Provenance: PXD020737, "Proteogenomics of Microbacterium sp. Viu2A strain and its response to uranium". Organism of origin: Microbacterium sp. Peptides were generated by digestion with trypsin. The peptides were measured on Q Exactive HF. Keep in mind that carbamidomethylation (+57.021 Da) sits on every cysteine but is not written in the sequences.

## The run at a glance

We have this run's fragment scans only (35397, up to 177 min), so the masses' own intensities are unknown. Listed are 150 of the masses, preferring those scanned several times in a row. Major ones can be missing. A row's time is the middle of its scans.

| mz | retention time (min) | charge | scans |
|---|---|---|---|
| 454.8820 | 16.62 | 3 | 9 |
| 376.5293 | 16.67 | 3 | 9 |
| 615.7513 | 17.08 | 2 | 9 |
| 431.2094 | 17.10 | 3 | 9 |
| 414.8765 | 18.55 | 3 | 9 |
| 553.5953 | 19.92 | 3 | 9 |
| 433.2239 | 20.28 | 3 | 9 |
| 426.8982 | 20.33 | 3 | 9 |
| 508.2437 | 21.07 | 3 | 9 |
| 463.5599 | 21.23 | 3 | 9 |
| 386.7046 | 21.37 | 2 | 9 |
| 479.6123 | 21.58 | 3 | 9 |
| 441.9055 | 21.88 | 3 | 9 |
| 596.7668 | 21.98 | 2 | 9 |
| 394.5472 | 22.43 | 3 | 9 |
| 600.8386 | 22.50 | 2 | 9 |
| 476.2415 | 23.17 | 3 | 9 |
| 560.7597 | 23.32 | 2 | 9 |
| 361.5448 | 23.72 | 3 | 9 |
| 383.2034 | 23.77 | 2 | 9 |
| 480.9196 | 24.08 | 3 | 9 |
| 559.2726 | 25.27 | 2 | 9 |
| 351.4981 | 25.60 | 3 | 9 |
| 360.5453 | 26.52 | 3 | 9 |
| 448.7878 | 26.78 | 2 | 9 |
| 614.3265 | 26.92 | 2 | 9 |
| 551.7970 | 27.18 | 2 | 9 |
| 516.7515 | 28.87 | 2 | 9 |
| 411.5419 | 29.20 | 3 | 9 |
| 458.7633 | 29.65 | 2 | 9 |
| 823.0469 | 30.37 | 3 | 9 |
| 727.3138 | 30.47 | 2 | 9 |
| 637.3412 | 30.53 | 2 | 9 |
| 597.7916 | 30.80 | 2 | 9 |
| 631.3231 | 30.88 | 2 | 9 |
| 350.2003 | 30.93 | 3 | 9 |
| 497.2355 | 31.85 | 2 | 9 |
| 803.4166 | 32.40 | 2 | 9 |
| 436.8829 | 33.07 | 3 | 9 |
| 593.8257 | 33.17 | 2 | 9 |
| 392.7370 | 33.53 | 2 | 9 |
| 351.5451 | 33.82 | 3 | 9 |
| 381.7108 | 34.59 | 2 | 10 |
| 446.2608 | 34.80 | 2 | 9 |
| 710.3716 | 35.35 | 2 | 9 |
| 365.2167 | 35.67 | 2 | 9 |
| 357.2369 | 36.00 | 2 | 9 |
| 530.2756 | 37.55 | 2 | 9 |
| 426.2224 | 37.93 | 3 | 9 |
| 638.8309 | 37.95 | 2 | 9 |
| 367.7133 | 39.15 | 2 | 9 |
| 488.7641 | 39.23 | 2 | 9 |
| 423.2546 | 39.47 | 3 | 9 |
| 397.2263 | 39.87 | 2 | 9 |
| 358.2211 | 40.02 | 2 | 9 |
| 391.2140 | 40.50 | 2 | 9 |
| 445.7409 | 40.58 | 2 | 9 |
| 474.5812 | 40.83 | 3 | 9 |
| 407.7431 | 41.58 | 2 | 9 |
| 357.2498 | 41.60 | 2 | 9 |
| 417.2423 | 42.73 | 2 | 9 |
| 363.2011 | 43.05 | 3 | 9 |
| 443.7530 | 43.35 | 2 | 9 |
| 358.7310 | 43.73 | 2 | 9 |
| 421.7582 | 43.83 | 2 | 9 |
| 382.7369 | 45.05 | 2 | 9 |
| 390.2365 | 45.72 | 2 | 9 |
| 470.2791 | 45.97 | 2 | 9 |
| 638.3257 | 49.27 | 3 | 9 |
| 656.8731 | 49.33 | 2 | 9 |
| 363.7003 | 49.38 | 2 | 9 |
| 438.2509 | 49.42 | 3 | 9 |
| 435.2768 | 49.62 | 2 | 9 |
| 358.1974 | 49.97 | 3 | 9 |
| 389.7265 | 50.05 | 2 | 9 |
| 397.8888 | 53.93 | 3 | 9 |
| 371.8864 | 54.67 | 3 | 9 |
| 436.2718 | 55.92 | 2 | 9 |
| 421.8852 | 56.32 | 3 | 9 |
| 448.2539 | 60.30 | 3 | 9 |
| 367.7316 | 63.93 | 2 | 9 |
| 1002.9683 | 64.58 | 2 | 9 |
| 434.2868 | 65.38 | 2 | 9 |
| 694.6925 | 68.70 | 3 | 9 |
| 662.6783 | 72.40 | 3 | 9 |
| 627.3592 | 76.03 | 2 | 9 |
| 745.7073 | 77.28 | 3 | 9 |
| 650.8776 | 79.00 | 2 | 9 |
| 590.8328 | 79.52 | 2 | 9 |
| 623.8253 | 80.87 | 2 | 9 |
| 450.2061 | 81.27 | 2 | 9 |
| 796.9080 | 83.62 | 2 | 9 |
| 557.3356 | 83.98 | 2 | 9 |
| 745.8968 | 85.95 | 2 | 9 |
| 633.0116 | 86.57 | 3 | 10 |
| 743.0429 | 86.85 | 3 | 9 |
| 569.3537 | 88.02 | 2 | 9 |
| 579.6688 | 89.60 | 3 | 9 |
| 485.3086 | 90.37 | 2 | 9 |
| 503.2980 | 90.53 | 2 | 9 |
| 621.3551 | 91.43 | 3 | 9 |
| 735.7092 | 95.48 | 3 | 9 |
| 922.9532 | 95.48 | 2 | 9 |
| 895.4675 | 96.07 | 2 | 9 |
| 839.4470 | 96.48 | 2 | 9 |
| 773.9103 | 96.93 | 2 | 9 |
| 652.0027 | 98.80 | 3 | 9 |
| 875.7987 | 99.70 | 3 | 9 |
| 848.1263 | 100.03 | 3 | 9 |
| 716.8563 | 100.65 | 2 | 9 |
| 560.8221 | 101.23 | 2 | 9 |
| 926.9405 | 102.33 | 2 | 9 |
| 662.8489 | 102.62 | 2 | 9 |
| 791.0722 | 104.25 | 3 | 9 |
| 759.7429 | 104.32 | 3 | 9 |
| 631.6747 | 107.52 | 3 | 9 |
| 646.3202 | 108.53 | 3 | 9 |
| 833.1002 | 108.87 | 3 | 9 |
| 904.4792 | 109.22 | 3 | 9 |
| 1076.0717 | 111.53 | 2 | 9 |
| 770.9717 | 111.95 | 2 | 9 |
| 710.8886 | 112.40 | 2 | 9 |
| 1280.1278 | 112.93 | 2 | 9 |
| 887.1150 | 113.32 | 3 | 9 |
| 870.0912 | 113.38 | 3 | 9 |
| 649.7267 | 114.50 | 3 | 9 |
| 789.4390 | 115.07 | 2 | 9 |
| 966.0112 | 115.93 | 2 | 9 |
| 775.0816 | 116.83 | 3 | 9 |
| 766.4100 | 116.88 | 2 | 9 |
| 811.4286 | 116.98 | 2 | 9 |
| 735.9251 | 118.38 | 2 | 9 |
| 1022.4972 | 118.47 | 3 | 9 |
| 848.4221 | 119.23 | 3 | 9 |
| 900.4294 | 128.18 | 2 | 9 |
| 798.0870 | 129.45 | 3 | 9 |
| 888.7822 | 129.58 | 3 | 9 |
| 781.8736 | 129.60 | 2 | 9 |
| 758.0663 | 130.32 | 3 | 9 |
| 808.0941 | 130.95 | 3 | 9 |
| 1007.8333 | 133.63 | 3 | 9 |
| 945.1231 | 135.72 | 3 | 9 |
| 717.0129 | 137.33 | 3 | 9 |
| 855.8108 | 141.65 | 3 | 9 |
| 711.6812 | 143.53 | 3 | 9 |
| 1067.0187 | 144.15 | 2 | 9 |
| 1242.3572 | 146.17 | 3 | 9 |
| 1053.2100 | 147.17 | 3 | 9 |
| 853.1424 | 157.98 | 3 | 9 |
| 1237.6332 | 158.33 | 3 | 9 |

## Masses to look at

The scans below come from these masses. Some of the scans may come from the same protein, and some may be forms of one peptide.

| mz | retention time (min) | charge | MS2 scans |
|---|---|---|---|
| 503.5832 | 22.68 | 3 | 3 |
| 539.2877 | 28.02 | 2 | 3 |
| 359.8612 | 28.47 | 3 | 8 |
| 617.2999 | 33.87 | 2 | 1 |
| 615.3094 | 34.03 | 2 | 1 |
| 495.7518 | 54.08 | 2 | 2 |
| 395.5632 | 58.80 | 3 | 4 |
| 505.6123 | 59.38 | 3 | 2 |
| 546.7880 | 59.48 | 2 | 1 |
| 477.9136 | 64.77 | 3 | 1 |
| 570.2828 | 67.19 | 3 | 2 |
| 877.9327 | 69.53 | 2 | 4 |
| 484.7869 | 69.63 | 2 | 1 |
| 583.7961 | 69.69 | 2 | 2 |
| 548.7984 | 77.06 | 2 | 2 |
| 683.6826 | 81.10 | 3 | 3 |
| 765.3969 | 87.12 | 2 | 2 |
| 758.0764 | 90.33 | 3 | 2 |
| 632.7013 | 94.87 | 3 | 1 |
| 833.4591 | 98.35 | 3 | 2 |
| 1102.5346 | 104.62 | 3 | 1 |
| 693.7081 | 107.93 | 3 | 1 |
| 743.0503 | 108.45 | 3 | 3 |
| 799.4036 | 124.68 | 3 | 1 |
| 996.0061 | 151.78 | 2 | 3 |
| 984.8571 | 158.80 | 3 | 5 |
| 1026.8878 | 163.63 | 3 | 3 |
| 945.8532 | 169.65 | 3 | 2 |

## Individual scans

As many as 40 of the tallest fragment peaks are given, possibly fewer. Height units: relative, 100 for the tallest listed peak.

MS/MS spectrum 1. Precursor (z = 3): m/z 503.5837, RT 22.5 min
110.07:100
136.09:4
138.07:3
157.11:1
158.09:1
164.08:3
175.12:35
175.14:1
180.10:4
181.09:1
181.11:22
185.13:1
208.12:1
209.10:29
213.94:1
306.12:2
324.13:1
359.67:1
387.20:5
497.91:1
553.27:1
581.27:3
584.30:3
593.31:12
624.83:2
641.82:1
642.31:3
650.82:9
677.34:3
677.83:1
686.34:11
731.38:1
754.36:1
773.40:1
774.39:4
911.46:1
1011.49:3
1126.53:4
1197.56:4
Plausible peptides:
#1 HADGSIHTFRPDR | 0.99
Source protein: branched-chain-amino-acid transaminase (ilvE, A0A4Y4B6E4, Microbacterium maritypicum)
Marked peaks: 175.12 y1; 387.20 y3; 593.31 y10++; 650.82 y11++; 686.34 y12++; 209.10 b2; 324.13 b3; 581.27 b6; 359.67 b7++; 157.11 y1-H2O; 158.09 y1-NH3; 773.40 y6-H2O; 774.39 y6-NH3; 911.46 y7-NH3; 584.30 y10-H2O++; 641.82 y11-H2O++; 642.31 y11-NH3++; 677.34 y12-H2O++; 677.83 y12-NH3++; 306.12 b3-H2O; 181.11 a2; 553.27 a6; 497.91 prec-NH3+++; 110.07 H immonium

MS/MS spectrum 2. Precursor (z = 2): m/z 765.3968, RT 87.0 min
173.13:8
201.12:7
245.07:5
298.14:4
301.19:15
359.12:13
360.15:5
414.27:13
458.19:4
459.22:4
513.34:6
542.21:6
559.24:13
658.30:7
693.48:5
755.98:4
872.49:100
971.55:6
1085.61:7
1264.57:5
Plausible peptides:
#1 VTDENVPFDVLGPK | 0.99
Source protein: Transglycosylase domain-containing protein (PWF71_13060, A0AAJ5V9S9, Microbacterium maritypicum)
Marked peaks: 301.19 y3; 414.27 y4; 513.34 y5; 872.49 y8; 971.55 y9; 1085.61 y10; 201.12 b2; 559.24 b5; 658.30 b6; 298.14 b3-H2O; 542.21 b5-NH3; 173.13 a2; 245.07 internal DE; 359.12 internal DEN; 360.15 internal PFD; 458.19 internal DENV; 459.22 internal VPFD

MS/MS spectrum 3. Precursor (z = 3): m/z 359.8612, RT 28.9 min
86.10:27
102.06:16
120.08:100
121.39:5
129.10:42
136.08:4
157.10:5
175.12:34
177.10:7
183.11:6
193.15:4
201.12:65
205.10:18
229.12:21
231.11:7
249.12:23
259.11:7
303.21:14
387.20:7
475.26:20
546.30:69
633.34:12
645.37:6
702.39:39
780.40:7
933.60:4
Plausible peptides:
#1 VEFGVADGKR | 0.99
Source protein: Cold shock domain-containing protein (NMQ05_13510, A0ACD4B3U5, Microbacterium maritypicum)
Marked peaks: 175.12 y1; 303.21 y2; 475.26 y4; 546.30 y5; 645.37 y6; 702.39 y7; 229.12 b2; 201.12 a2; 129.10 internal GV-CO; 157.10 internal GV; 177.10 internal FG-CO; 205.10 internal FG; 102.06 E immonium; 120.08 F immonium

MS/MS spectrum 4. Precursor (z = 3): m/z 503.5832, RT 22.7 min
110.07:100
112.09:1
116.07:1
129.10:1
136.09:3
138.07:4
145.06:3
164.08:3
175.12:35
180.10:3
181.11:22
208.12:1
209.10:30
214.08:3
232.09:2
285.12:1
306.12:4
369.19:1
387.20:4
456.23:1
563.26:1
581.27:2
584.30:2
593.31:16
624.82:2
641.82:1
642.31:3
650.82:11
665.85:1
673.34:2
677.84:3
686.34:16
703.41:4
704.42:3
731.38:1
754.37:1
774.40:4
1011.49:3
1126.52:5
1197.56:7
Same precursor as scan 1 and at about the same time. Shared peaks include scan 1's b2, y1, y3, y10++, y11++ and y12++.
Plausible peptides:
#1 HADGSIHTFRPDR | 0.99
Source protein: branched-chain-amino-acid transaminase (ilvE, A0A4Y4B6E4, Microbacterium maritypicum)
Marked peaks: 175.12 y1; 387.20 y3; 593.31 y10++; 650.82 y11++; 686.34 y12++; 209.10 b2; 369.19 y3-H2O; 673.34 y5-NH3; 456.23 y7-NH3++; 584.30 y10-H2O++; 641.82 y11-H2O++; 642.31 y11-NH3++; 306.12 b3-H2O; 563.26 b6-H2O; 181.11 a2; 145.06 internal GS; 110.07 H immonium; 112.09 R-NH3 immonium

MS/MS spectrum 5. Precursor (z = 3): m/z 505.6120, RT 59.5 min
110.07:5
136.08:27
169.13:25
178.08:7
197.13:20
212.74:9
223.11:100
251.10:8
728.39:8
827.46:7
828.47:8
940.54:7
Plausible peptides:
#1 SYGAPVIVHTITEK | 0.90
Source protein: 1-deoxy-D-xylulose-5-phosphate synthase (dxs2, A0A4Y4B5Q2, Microbacterium maritypicum)
Marked peaks: 728.39 y6; 827.46 y7; 940.54 y8; 251.10 b2; 223.11 a2; 169.13 internal PV-CO; 197.13 internal PV; 110.07 H immonium; 136.08 Y immonium

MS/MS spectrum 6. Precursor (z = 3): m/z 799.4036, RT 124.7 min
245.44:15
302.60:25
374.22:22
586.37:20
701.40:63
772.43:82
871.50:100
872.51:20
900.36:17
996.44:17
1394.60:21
Plausible peptides:
#1 LTVHDLSEDDAESLVADLVAAGR | 0.30
#2 LTVHDLSDDEAESLVADLVAAGR | 0.30
Marked peaks (top candidate): 374.22 y4; 586.37 y6; 701.40 y7; 772.43 y8; 871.50 y9; 1394.60 b13-H2O

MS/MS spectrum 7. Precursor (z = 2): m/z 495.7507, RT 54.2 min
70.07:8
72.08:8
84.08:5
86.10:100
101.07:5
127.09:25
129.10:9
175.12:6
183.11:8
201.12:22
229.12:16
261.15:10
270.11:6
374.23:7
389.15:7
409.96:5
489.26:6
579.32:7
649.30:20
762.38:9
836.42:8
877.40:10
Plausible peptides:
#1 LDICDINK | 0.99
Source protein: Transglycosylase domain-containing protein (PWF71_13060, A0AAJ5V9S9, Microbacterium maritypicum)
Marked peaks: 261.15 y2; 374.23 y3; 489.26 y4; 649.30 y5; 762.38 y6; 877.40 y7; 229.12 b2; 129.10 y1-H2O; 201.12 a2; 389.15 internal DIC; 84.08 K-NH3 immonium; 86.10 L/I immonium

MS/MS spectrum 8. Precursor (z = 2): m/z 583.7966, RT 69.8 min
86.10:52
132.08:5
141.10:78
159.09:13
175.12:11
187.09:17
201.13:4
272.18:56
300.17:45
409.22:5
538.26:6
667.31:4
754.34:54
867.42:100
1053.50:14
Plausible peptides:
#1 IWLSEEYAR | 0.99
Source protein: branched-chain-amino-acid transaminase (ilvE, A0A4Y4B6E4, Microbacterium maritypicum)
Marked peaks: 175.12 y1; 409.22 y3; 538.26 y4; 667.31 y5; 754.34 y6; 867.42 y7; 1053.50 y8; 300.17 b2; 272.18 a2; 86.10 L/I immonium; 159.09 W immonium

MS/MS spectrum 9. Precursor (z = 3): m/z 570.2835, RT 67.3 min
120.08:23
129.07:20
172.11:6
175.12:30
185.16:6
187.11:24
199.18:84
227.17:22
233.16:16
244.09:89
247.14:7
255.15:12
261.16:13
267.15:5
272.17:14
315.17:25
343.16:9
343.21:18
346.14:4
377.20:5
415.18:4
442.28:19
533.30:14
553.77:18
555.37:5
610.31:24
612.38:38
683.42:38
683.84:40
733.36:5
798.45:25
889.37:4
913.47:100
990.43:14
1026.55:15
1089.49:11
Plausible peptides:
#1 AGDVFIVTEEDRMAR | 0.99
Source protein: Translation initiation factor IF-2 (infB, A0AAD4A005, Microbacterium maritypicum)
Marked peaks: 175.12 y1; 377.20 y3; 533.30 y4; 267.15 y4++; 553.77 y9++; 610.31 y10++; 683.84 y11++; 129.07 b2; 244.09 b3; 343.16 b4; 889.37 y7-NH3; 990.43 y8-NH3; 1089.49 y9-NH3; 315.17 a4; 120.08 F immonium
Apparently also in the isolation window: LLDDAGLVAPR [z=2] - 227.17 b2; 272.17 y2; 343.21 y3; 442.28 y4; 555.37 y5; 612.38 y6; 683.42 y7; 798.45 y8; 913.47 y9; 1026.55 y10

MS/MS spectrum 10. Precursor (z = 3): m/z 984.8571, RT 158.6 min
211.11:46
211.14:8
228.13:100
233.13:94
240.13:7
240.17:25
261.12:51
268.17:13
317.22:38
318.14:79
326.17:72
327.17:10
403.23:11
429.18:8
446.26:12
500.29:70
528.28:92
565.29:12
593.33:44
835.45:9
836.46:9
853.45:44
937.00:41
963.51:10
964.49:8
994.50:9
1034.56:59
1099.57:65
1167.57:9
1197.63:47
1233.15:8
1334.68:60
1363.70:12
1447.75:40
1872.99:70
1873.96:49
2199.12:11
Plausible peptides:
#1 VQPYGPIPLDPAASVLHYAQEIFEGIK | 0.99
Source protein: branched-chain-amino-acid transaminase (ilvE, A0A4Y4B6E4, Microbacterium maritypicum)
Marked peaks: 317.22 y3; 446.26 y4; 593.33 y5; 835.45 y7; 963.51 y8; 1034.56 y9; 1197.63 y10; 1334.68 y11; 1447.75 y12; 1872.99 y17; 937.00 y17++; 994.50 y18++; 1099.57 y20++; 1233.15 y23++; 228.13 b2; 211.11 b2-NH3; 211.14 internal PI; 233.13 internal PY-CO; 240.13 internal PAA; 261.12 internal PY; 268.17 internal GPI; 318.14 internal PYG; 326.17 internal PLD; 528.28 internal PYGPI; 836.46 y7 13C

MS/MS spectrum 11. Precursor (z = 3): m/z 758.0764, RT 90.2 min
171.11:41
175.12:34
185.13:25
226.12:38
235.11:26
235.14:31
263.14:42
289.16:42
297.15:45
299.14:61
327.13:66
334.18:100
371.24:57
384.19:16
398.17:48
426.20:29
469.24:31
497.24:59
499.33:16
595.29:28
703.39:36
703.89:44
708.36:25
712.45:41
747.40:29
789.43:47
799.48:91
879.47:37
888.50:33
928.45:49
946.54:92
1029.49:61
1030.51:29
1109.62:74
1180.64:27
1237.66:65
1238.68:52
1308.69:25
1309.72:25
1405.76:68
Plausible peptides:
#1 VAYYVIASPAGAYFSGGVKPVR | 0.99
Source protein: branched-chain-amino-acid transaminase (ilvE, A0A4Y4B6E4, Microbacterium maritypicum)
Marked peaks: 175.12 y1; 371.24 y3; 499.33 y4; 712.45 y7; 799.48 y8; 946.54 y9; 1109.62 y10; 1180.64 y11; 1237.66 y12; 1308.69 y13; 1405.76 y14; 703.39 y14++; 888.50 y18++; 171.11 b2; 334.18 b3; 497.24 b4; 469.24 a4; 185.13 internal IA; 226.12 internal PAG; 235.11 internal AY; 235.14 internal YV-CO; 263.14 internal YV; 297.15 internal PAGA; 299.14 internal YY-CO; 327.13 internal YY; 398.17 internal AYY; 426.20 internal YYV; 703.89 y14++ 13C

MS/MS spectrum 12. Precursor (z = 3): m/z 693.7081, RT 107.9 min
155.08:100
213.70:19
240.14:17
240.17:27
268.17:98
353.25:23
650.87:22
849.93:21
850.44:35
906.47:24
Plausible peptides:
#1 GPLIAPDDVREVITGIEER | 0.60
Source protein: pyridoxal kinase (pdxY, A0AAJ6ARE8, Microbacterium maritypicum), if the peptide is right
Marked peaks: 650.87 y11++; 849.93 y15++; 906.47 y16++; 155.08 b2; 268.17 b3; 240.17 a3; 850.44 y15++ 13C

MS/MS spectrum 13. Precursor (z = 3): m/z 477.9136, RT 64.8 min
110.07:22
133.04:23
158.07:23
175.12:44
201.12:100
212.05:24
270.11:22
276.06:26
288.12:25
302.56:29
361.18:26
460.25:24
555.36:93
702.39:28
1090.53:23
Plausible peptides:
#1 LDICDINKVADR | 0.90
Source protein: Transglycosylase domain-containing protein (PWF71_13060, A0AAJ5V9S9, Microbacterium maritypicum)
Marked peaks: 175.12 y1; 361.18 y3; 460.25 y4; 702.39 y6; 1090.53 y9; 201.12 a2; 276.06 internal CD; 133.04 C(cam) immonium

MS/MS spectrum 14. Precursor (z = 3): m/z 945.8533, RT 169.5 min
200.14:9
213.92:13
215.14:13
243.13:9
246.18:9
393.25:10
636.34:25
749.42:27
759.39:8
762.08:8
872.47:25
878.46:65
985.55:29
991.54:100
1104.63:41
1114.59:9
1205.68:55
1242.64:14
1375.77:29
Plausible peptides:
#1 AKLSTEELLEQFAGLTLIELNEFVK | 0.99
Source protein: 50S ribosomal protein L7/L12 (rplL, A0ACD4B4M9, Microbacterium maritypicum)
Marked peaks: 246.18 y2; 393.25 y3; 636.34 y5; 749.42 y6; 878.46 y7; 991.54 y8; 1104.63 y9; 1205.68 y10; 1375.77 y12; 200.14 b2; 759.39 b7; 872.47 b8; 985.55 b9; 1114.59 b10; 1242.64 b11; 215.14 internal LT; 243.13 internal EL

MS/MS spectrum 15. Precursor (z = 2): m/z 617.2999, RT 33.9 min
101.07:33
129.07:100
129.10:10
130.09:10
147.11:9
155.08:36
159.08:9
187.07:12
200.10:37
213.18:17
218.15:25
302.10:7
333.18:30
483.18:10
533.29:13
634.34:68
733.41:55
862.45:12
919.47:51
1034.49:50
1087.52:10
Plausible peptides:
#1 GAADGEVTSIDAK | 0.99
Source protein: PepSY domain-containing protein (PWF71_17220, A0AAJ6AN71, Microbacterium maritypicum)
Marked peaks: 147.11 y1; 218.15 y2; 333.18 y3; 533.29 y5; 634.34 y6; 733.41 y7; 862.45 y8; 919.47 y9; 1034.49 y10; 129.07 b2; 200.10 b3; 129.10 y1-H2O; 130.09 y1-NH3; 1087.52 y11-H2O; 483.18 b6-H2O; 101.07 a2; 159.08 internal AD-CO; 187.07 internal AD; 302.10 internal DGE

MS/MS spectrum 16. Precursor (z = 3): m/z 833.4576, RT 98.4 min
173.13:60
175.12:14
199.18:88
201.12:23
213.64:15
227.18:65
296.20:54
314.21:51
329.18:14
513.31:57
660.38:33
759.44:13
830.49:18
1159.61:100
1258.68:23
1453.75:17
Plausible peptides:
#1 ILSIQSAVAYGHVGNSAAVFPLQR | 0.90
Source protein: pyridoxal kinase (pdxY, A0AAJ6ARE8, Microbacterium maritypicum)
Marked peaks: 175.12 y1; 513.31 y4; 660.38 y5; 759.44 y6; 830.49 y7; 1159.61 y11; 1258.68 y12; 227.18 b2; 314.21 b3; 296.20 b3-H2O; 199.18 a2; 173.13 internal LS-CO; 201.12 internal LS; 329.18 internal SIQ

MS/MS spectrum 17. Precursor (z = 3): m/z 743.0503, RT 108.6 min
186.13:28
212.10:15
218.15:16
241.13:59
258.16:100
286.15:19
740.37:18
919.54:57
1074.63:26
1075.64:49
Plausible peptides:
#1 WVPTGADQSLYLRPFMFAK | 0.60
Source protein: branched-chain-amino-acid transaminase (ilvE, A0A4Y4B6E4, Microbacterium maritypicum), if the peptide is right
Marked peaks: 218.15 y2; 740.37 y6; 286.15 b2; 258.16 a2

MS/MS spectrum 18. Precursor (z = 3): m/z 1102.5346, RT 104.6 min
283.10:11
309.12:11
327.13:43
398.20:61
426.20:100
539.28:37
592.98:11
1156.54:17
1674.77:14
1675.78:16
Plausible peptides:
#1 [Gln->pyro-Glu]-QTNVIEGEAGGITQHIGAYQVWTEHEGIER | 0.60
Source protein: Translation initiation factor IF-2 (infB, A0AAD4A005, Microbacterium maritypicum), if the peptide is right
Marked peaks: 1156.54 y9; 327.13 b3; 426.20 b4; 539.28 b5; 309.12 b3-H2O; 398.20 a4

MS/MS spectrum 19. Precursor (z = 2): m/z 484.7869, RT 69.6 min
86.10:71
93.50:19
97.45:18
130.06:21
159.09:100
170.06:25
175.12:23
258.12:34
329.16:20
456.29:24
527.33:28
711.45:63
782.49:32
Plausible peptides:
#1 WAALAPIAR | 0.99
Source protein: Aldehyde dehydrogenase (F6W70_04235, A0AAD3ZZM3, Microbacterium maritypicum)
Marked peaks: 175.12 y1; 456.29 y4; 527.33 y5; 711.45 y7; 782.49 y8; 258.12 b2; 329.16 b3; 86.10 L/I immonium; 159.09 W immonium

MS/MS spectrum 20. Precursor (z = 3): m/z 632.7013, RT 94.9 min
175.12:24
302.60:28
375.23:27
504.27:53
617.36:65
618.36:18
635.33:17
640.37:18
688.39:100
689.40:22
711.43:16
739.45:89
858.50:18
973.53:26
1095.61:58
Plausible peptides:
#1 VIRDGVVLADGLAIESLR | 0.99
Source protein: Translation initiation factor IF-2 (infB, A0AAD4A005, Microbacterium maritypicum)
Marked peaks: 175.12 y1; 375.23 y3; 504.27 y4; 617.36 y5; 688.39 y6; 858.50 y8; 973.53 y9; 640.37 b6; 739.45 b7; 1095.61 b11

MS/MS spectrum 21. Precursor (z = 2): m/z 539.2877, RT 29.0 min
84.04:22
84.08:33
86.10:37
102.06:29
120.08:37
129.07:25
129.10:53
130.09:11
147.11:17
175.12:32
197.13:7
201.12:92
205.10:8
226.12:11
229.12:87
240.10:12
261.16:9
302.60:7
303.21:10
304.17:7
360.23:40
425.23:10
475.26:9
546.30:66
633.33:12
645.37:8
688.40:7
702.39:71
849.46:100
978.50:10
Same neutral mass as scan 3, in a different charge state and at about the same time. The peaks in common include scan 3's b2, y1, y2, y4, y5, y6 and y7.
Plausible peptides:
#1 VEFGVADGKR | 0.99
Source protein: Cold shock domain-containing protein (NMQ05_13510, A0ACD4B3U5, Microbacterium maritypicum)
Marked peaks: 175.12 y1; 303.21 y2; 360.23 y3; 475.26 y4; 546.30 y5; 645.37 y6; 702.39 y7; 849.46 y8; 425.23 y8++; 978.50 y9; 229.12 b2; 201.12 a2; 205.10 internal FG; 304.17 internal FGV; 84.04 E-H2O immonium; 84.08 K-NH3 immonium; 102.06 E immonium; 120.08 F immonium

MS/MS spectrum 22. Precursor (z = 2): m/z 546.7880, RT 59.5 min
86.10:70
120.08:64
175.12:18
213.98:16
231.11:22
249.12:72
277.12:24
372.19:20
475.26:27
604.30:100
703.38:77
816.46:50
Plausible peptides:
#1 EFLVENVSR | 0.99
Source protein: 1-deoxy-D-xylulose-5-phosphate synthase (dxs2, A0A4Y4B5Q2, Microbacterium maritypicum)
Marked peaks: 175.12 y1; 475.26 y4; 604.30 y5; 703.38 y6; 816.46 y7; 277.12 b2; 372.19 b3-H2O; 249.12 a2; 86.10 L/I immonium; 120.08 F immonium

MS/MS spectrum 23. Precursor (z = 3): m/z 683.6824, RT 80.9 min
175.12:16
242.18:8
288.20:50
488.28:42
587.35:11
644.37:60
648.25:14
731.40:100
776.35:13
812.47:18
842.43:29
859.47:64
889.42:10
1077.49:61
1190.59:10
Plausible peptides:
#1 GMLKPEYEEIQSGVAEIR | 0.90
Source protein: Translation initiation factor IF-2 (infB, A0AAD4A005, Microbacterium maritypicum)
Marked peaks: 175.12 y1; 288.20 y2; 488.28 y4; 587.35 y5; 644.37 y6; 731.40 y7; 859.47 y8; 1077.49 b9; 1190.59 b10; 842.43 y8-NH3; 648.25 internal PEYEE

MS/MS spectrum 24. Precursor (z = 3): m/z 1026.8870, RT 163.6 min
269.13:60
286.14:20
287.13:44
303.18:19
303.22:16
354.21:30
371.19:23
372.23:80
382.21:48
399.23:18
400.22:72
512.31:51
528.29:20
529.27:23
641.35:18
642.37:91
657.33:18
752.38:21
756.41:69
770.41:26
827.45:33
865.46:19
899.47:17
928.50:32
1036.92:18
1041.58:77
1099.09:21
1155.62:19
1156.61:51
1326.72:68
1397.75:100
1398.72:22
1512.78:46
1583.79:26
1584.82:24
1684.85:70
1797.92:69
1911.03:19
Plausible peptides:
#1 AGTGIQELLDAVLLTADAGLDLTANPNKGAR | 0.99
Source protein: Translation initiation factor IF-2 (infB, A0AAD4A005, Microbacterium maritypicum)
Marked peaks: 303.18 y3; 642.37 y6; 756.41 y7; 827.45 y8; 928.50 y9; 1041.58 y10; 1156.61 y11; 1326.72 y13; 1397.75 y14; 1512.78 y15; 1583.79 y16; 1684.85 y17; 1797.92 y18; 899.47 y18++; 1911.03 y19; 287.13 b4; 400.22 b5; 528.29 b6; 657.33 b7; 770.41 b8; 269.13 b4-H2O; 382.21 b5-H2O; 752.38 b8-H2O; 865.46 b9-H2O; 372.23 a5; 286.14 internal DAV; 371.19 internal IQE; 399.23 internal LDAV

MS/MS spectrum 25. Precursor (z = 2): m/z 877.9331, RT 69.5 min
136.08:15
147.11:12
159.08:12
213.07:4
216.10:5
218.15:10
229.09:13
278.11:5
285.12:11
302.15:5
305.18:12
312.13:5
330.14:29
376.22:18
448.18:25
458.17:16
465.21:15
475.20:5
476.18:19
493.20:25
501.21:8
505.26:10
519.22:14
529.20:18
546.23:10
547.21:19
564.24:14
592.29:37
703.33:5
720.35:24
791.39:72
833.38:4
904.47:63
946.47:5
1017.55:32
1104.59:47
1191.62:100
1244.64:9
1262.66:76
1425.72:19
Plausible peptides:
#1 TGGNYASSLLAQSEASAK | 0.99
Source protein: branched-chain-amino-acid transaminase (ilvE, A0A4Y4B6E4, Microbacterium maritypicum)
Marked peaks: 147.11 y1; 218.15 y2; 305.18 y3; 376.22 y4; 505.26 y5; 592.29 y6; 720.35 y7; 791.39 y8; 904.47 y9; 1017.55 y10; 1104.59 y11; 1191.62 y12; 1262.66 y13; 1425.72 y14; 159.08 b2; 216.10 b3; 330.14 b4; 493.20 b5; 564.24 b6; 703.33 y7-NH3; 1244.64 y13-H2O; 312.13 b4-H2O; 475.20 b5-H2O; 476.18 b5-NH3; 546.23 b6-H2O; 547.21 b6-NH3; 833.38 b9-H2O; 946.47 b10-H2O; 302.15 a4; 465.21 a5; 229.09 internal GGN; 278.11 internal NY; 136.08 Y immonium

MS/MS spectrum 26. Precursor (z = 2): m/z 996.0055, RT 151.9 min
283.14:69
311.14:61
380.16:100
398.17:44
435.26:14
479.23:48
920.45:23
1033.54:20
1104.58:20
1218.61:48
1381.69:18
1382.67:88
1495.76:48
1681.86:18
Plausible peptides:
#1 FYSVIYNAIDEIESSLK | 0.90
Source protein: Translation initiation factor IF-2 (infB, A0AAD4A005, Microbacterium maritypicum)
Marked peaks: 920.45 y8; 1033.54 y9; 1104.58 y10; 1218.61 y11; 1381.69 y12; 311.14 b2; 398.17 b3; 380.16 b3-H2O; 479.23 b4-H2O; 283.14 a2

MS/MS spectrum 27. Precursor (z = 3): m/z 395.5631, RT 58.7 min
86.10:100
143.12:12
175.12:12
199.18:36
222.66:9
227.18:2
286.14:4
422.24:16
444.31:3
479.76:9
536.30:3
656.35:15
Plausible peptides:
#1 LLDGIGGDLRR | 0.99
Source protein: Cold shock domain-containing protein (NMQ05_13510, A0ACD4B3U5, Microbacterium maritypicum)
Marked peaks: 175.12 y1; 444.31 y3; 222.66 y3++; 422.24 y8++; 479.76 y9++; 536.30 y10++; 227.18 b2; 656.35 y6-NH3; 199.18 a2; 286.14 internal LDG; 86.10 L/I immonium

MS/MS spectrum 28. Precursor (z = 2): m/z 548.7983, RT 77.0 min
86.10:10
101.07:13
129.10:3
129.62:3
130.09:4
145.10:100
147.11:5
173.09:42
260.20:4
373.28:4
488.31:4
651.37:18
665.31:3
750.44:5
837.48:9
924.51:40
Plausible peptides:
#1 TASSVYDLLK | 0.99
Source protein: pyridoxal kinase (pdxY, A0AAJ6ARE8, Microbacterium maritypicum)
Marked peaks: 147.11 y1; 260.20 y2; 373.28 y3; 488.31 y4; 651.37 y5; 750.44 y6; 837.48 y7; 924.51 y8; 173.09 b2; 129.10 y1-H2O; 130.09 y1-NH3; 145.10 a2; 86.10 L/I immonium

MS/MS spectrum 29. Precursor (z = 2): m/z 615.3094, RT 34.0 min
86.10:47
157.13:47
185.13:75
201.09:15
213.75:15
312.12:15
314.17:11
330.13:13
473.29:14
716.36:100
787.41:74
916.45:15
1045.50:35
Plausible peptides:
#1 LAEEAGADANLR | 0.90
Source protein: ATP-dependent helicase (NMQ05_11645, A0ACD4B2I9, Microbacterium maritypicum)
Marked peaks: 473.29 y4; 716.36 y7; 787.41 y8; 916.45 y9; 1045.50 y10; 185.13 b2; 314.17 b3; 157.13 a2; 201.09 internal AE; 312.12 internal AEE-H2O; 330.13 internal AEE; 86.10 L/I immonium

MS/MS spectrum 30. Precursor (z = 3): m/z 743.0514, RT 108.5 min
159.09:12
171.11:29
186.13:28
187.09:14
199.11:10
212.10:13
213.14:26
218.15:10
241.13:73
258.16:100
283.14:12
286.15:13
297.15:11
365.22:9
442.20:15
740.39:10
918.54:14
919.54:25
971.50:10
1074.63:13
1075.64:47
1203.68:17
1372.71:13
Plausible peptides:
#1 WVPTGADQSLYLRPFMFAK | 0.60
Source protein: branched-chain-amino-acid transaminase (ilvE, A0A4Y4B6E4, Microbacterium maritypicum), if the peptide is right
Marked peaks: 218.15 y2; 365.22 y3; 740.39 y6; 971.50 y17++; 286.15 b2; 258.16 a2; 442.20 internal PTGAD; 159.09 W immonium
Apparently also in the isolation window: GGPAQGVFLQILER [z=2] - 212.10 b3; 283.14 b4; 918.54 y7; 1074.63 y9

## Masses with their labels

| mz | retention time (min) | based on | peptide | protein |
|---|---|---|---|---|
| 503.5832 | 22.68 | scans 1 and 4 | HADGSIHTFRPDR | ilvE |
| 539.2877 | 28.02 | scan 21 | VEFGVADGKR | Cold shock domain-containing protein (A0ACD4B3U5) |
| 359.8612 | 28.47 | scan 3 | VEFGVADGKR | Cold shock domain-containing protein (A0ACD4B3U5) |
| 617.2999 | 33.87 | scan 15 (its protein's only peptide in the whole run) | GAADGEVTSIDAK | PepSY domain-containing protein (A0AAJ6AN71) (rests on one peptide) |
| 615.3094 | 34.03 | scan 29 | LAEEAGADANLR | ATP-dependent helicase (A0ACD4B2I9) |
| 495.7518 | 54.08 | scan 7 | LDICDINK | Transglycosylase domain-containing protein (A0AAJ5V9S9) |
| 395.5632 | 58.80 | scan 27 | LLDGIGGDLRR | Cold shock domain-containing protein (A0ACD4B3U5) |
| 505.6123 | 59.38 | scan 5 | SYGAPVIVHTITEK | dxs2 |
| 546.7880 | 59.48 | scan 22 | EFLVENVSR | dxs2 |
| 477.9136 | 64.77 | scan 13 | LDICDINKVADR | Transglycosylase domain-containing protein (A0AAJ5V9S9) |
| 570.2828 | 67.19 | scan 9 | AGDVFIVTEEDRMAR | infB |
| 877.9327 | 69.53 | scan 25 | TGGNYASSLLAQSEASAK | ilvE |
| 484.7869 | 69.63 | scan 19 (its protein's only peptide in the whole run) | WAALAPIAR | Aldehyde dehydrogenase (A0AAD3ZZM3) (rests on one peptide) |
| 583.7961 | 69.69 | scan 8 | IWLSEEYAR | ilvE |
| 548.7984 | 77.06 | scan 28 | TASSVYDLLK | pdxY |
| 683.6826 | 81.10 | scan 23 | GMLKPEYEEIQSGVAEIR | infB |
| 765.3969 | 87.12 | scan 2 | VTDENVPFDVLGPK | Transglycosylase domain-containing protein (A0AAJ5V9S9) |
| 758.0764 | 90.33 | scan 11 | VAYYVIASPAGAYFSGGVKPVR | ilvE |
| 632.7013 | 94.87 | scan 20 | VIRDGVVLADGLAIESLR | infB |
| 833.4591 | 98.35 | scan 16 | ILSIQSAVAYGHVGNSAAVFPLQR | pdxY |
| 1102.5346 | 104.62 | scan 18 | [Gln->pyro-Glu]-QTNVIEGEAGGITQHIGAYQVWTEHEGIER (uncertain) | infB, if the peptide is right |
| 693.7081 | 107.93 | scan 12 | GPLIAPDDVREVITGIEER (uncertain) | pdxY, if the peptide is right |
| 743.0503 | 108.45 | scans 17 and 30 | WVPTGADQSLYLRPFMFAK (uncertain) | ilvE, if the peptide is right |
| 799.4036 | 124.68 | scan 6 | LTVHDLSEDDAESLVADLVAAGR (only a guess) | - |
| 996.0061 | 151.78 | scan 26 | FYSVIYNAIDEIESSLK | infB |
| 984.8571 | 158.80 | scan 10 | VQPYGPIPLDPAASVLHYAQEIFEGIK | ilvE |
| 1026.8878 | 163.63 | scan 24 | AGTGIQELLDAVLLTADAGLDLTANPNKGAR | infB |
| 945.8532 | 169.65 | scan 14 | AKLSTEELLEQFAGLTLIELNEFVK | rplL |

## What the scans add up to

- Scans 1, 4, 8, 10, 11 and 25: 5 peptides of branched-chain-amino-acid transaminase (ilvE, A0A4Y4B6E4, Microbacterium maritypicum). These scans cover residues 62-88, 92-104, 170-200 and 211-228 of its 366 residues. Scans 17 and 30 may belong here too.
- Scans 2, 7 and 13: 3 peptides of Transglycosylase domain-containing protein (PWF71_13060, A0AAJ5V9S9, Microbacterium maritypicum). These scans cover residues 529-540 and 551-564 of its 854 residues.
- Scans 3, 21 and 27: 2 peptides of Cold shock domain-containing protein (NMQ05_13510, A0ACD4B3U5, Microbacterium maritypicum). These scans cover residues 45-54 and 91-101 of its 126 residues.
- Scans 5 and 22: 2 peptides of 1-deoxy-D-xylulose-5-phosphate synthase (dxs2, A0A4Y4B5Q2, Microbacterium maritypicum). These scans cover residues 30-38 and 270-283 of its 646 residues.
- Scans 9, 20, 23, 24 and 26: 5 peptides of Translation initiation factor IF-2 (infB, A0AAD4A005, Microbacterium maritypicum). These scans cover residues 564-594, 665-679, 797-831 and 860-877 of its 919 residues. Scan 18 may belong here too.
- Scans 16 and 28: 2 peptides of pyridoxal kinase (pdxY, A0AAJ6ARE8, Microbacterium maritypicum). These scans cover residues 3-26 and 242-251 of its 283 residues. Scan 12 may belong here too.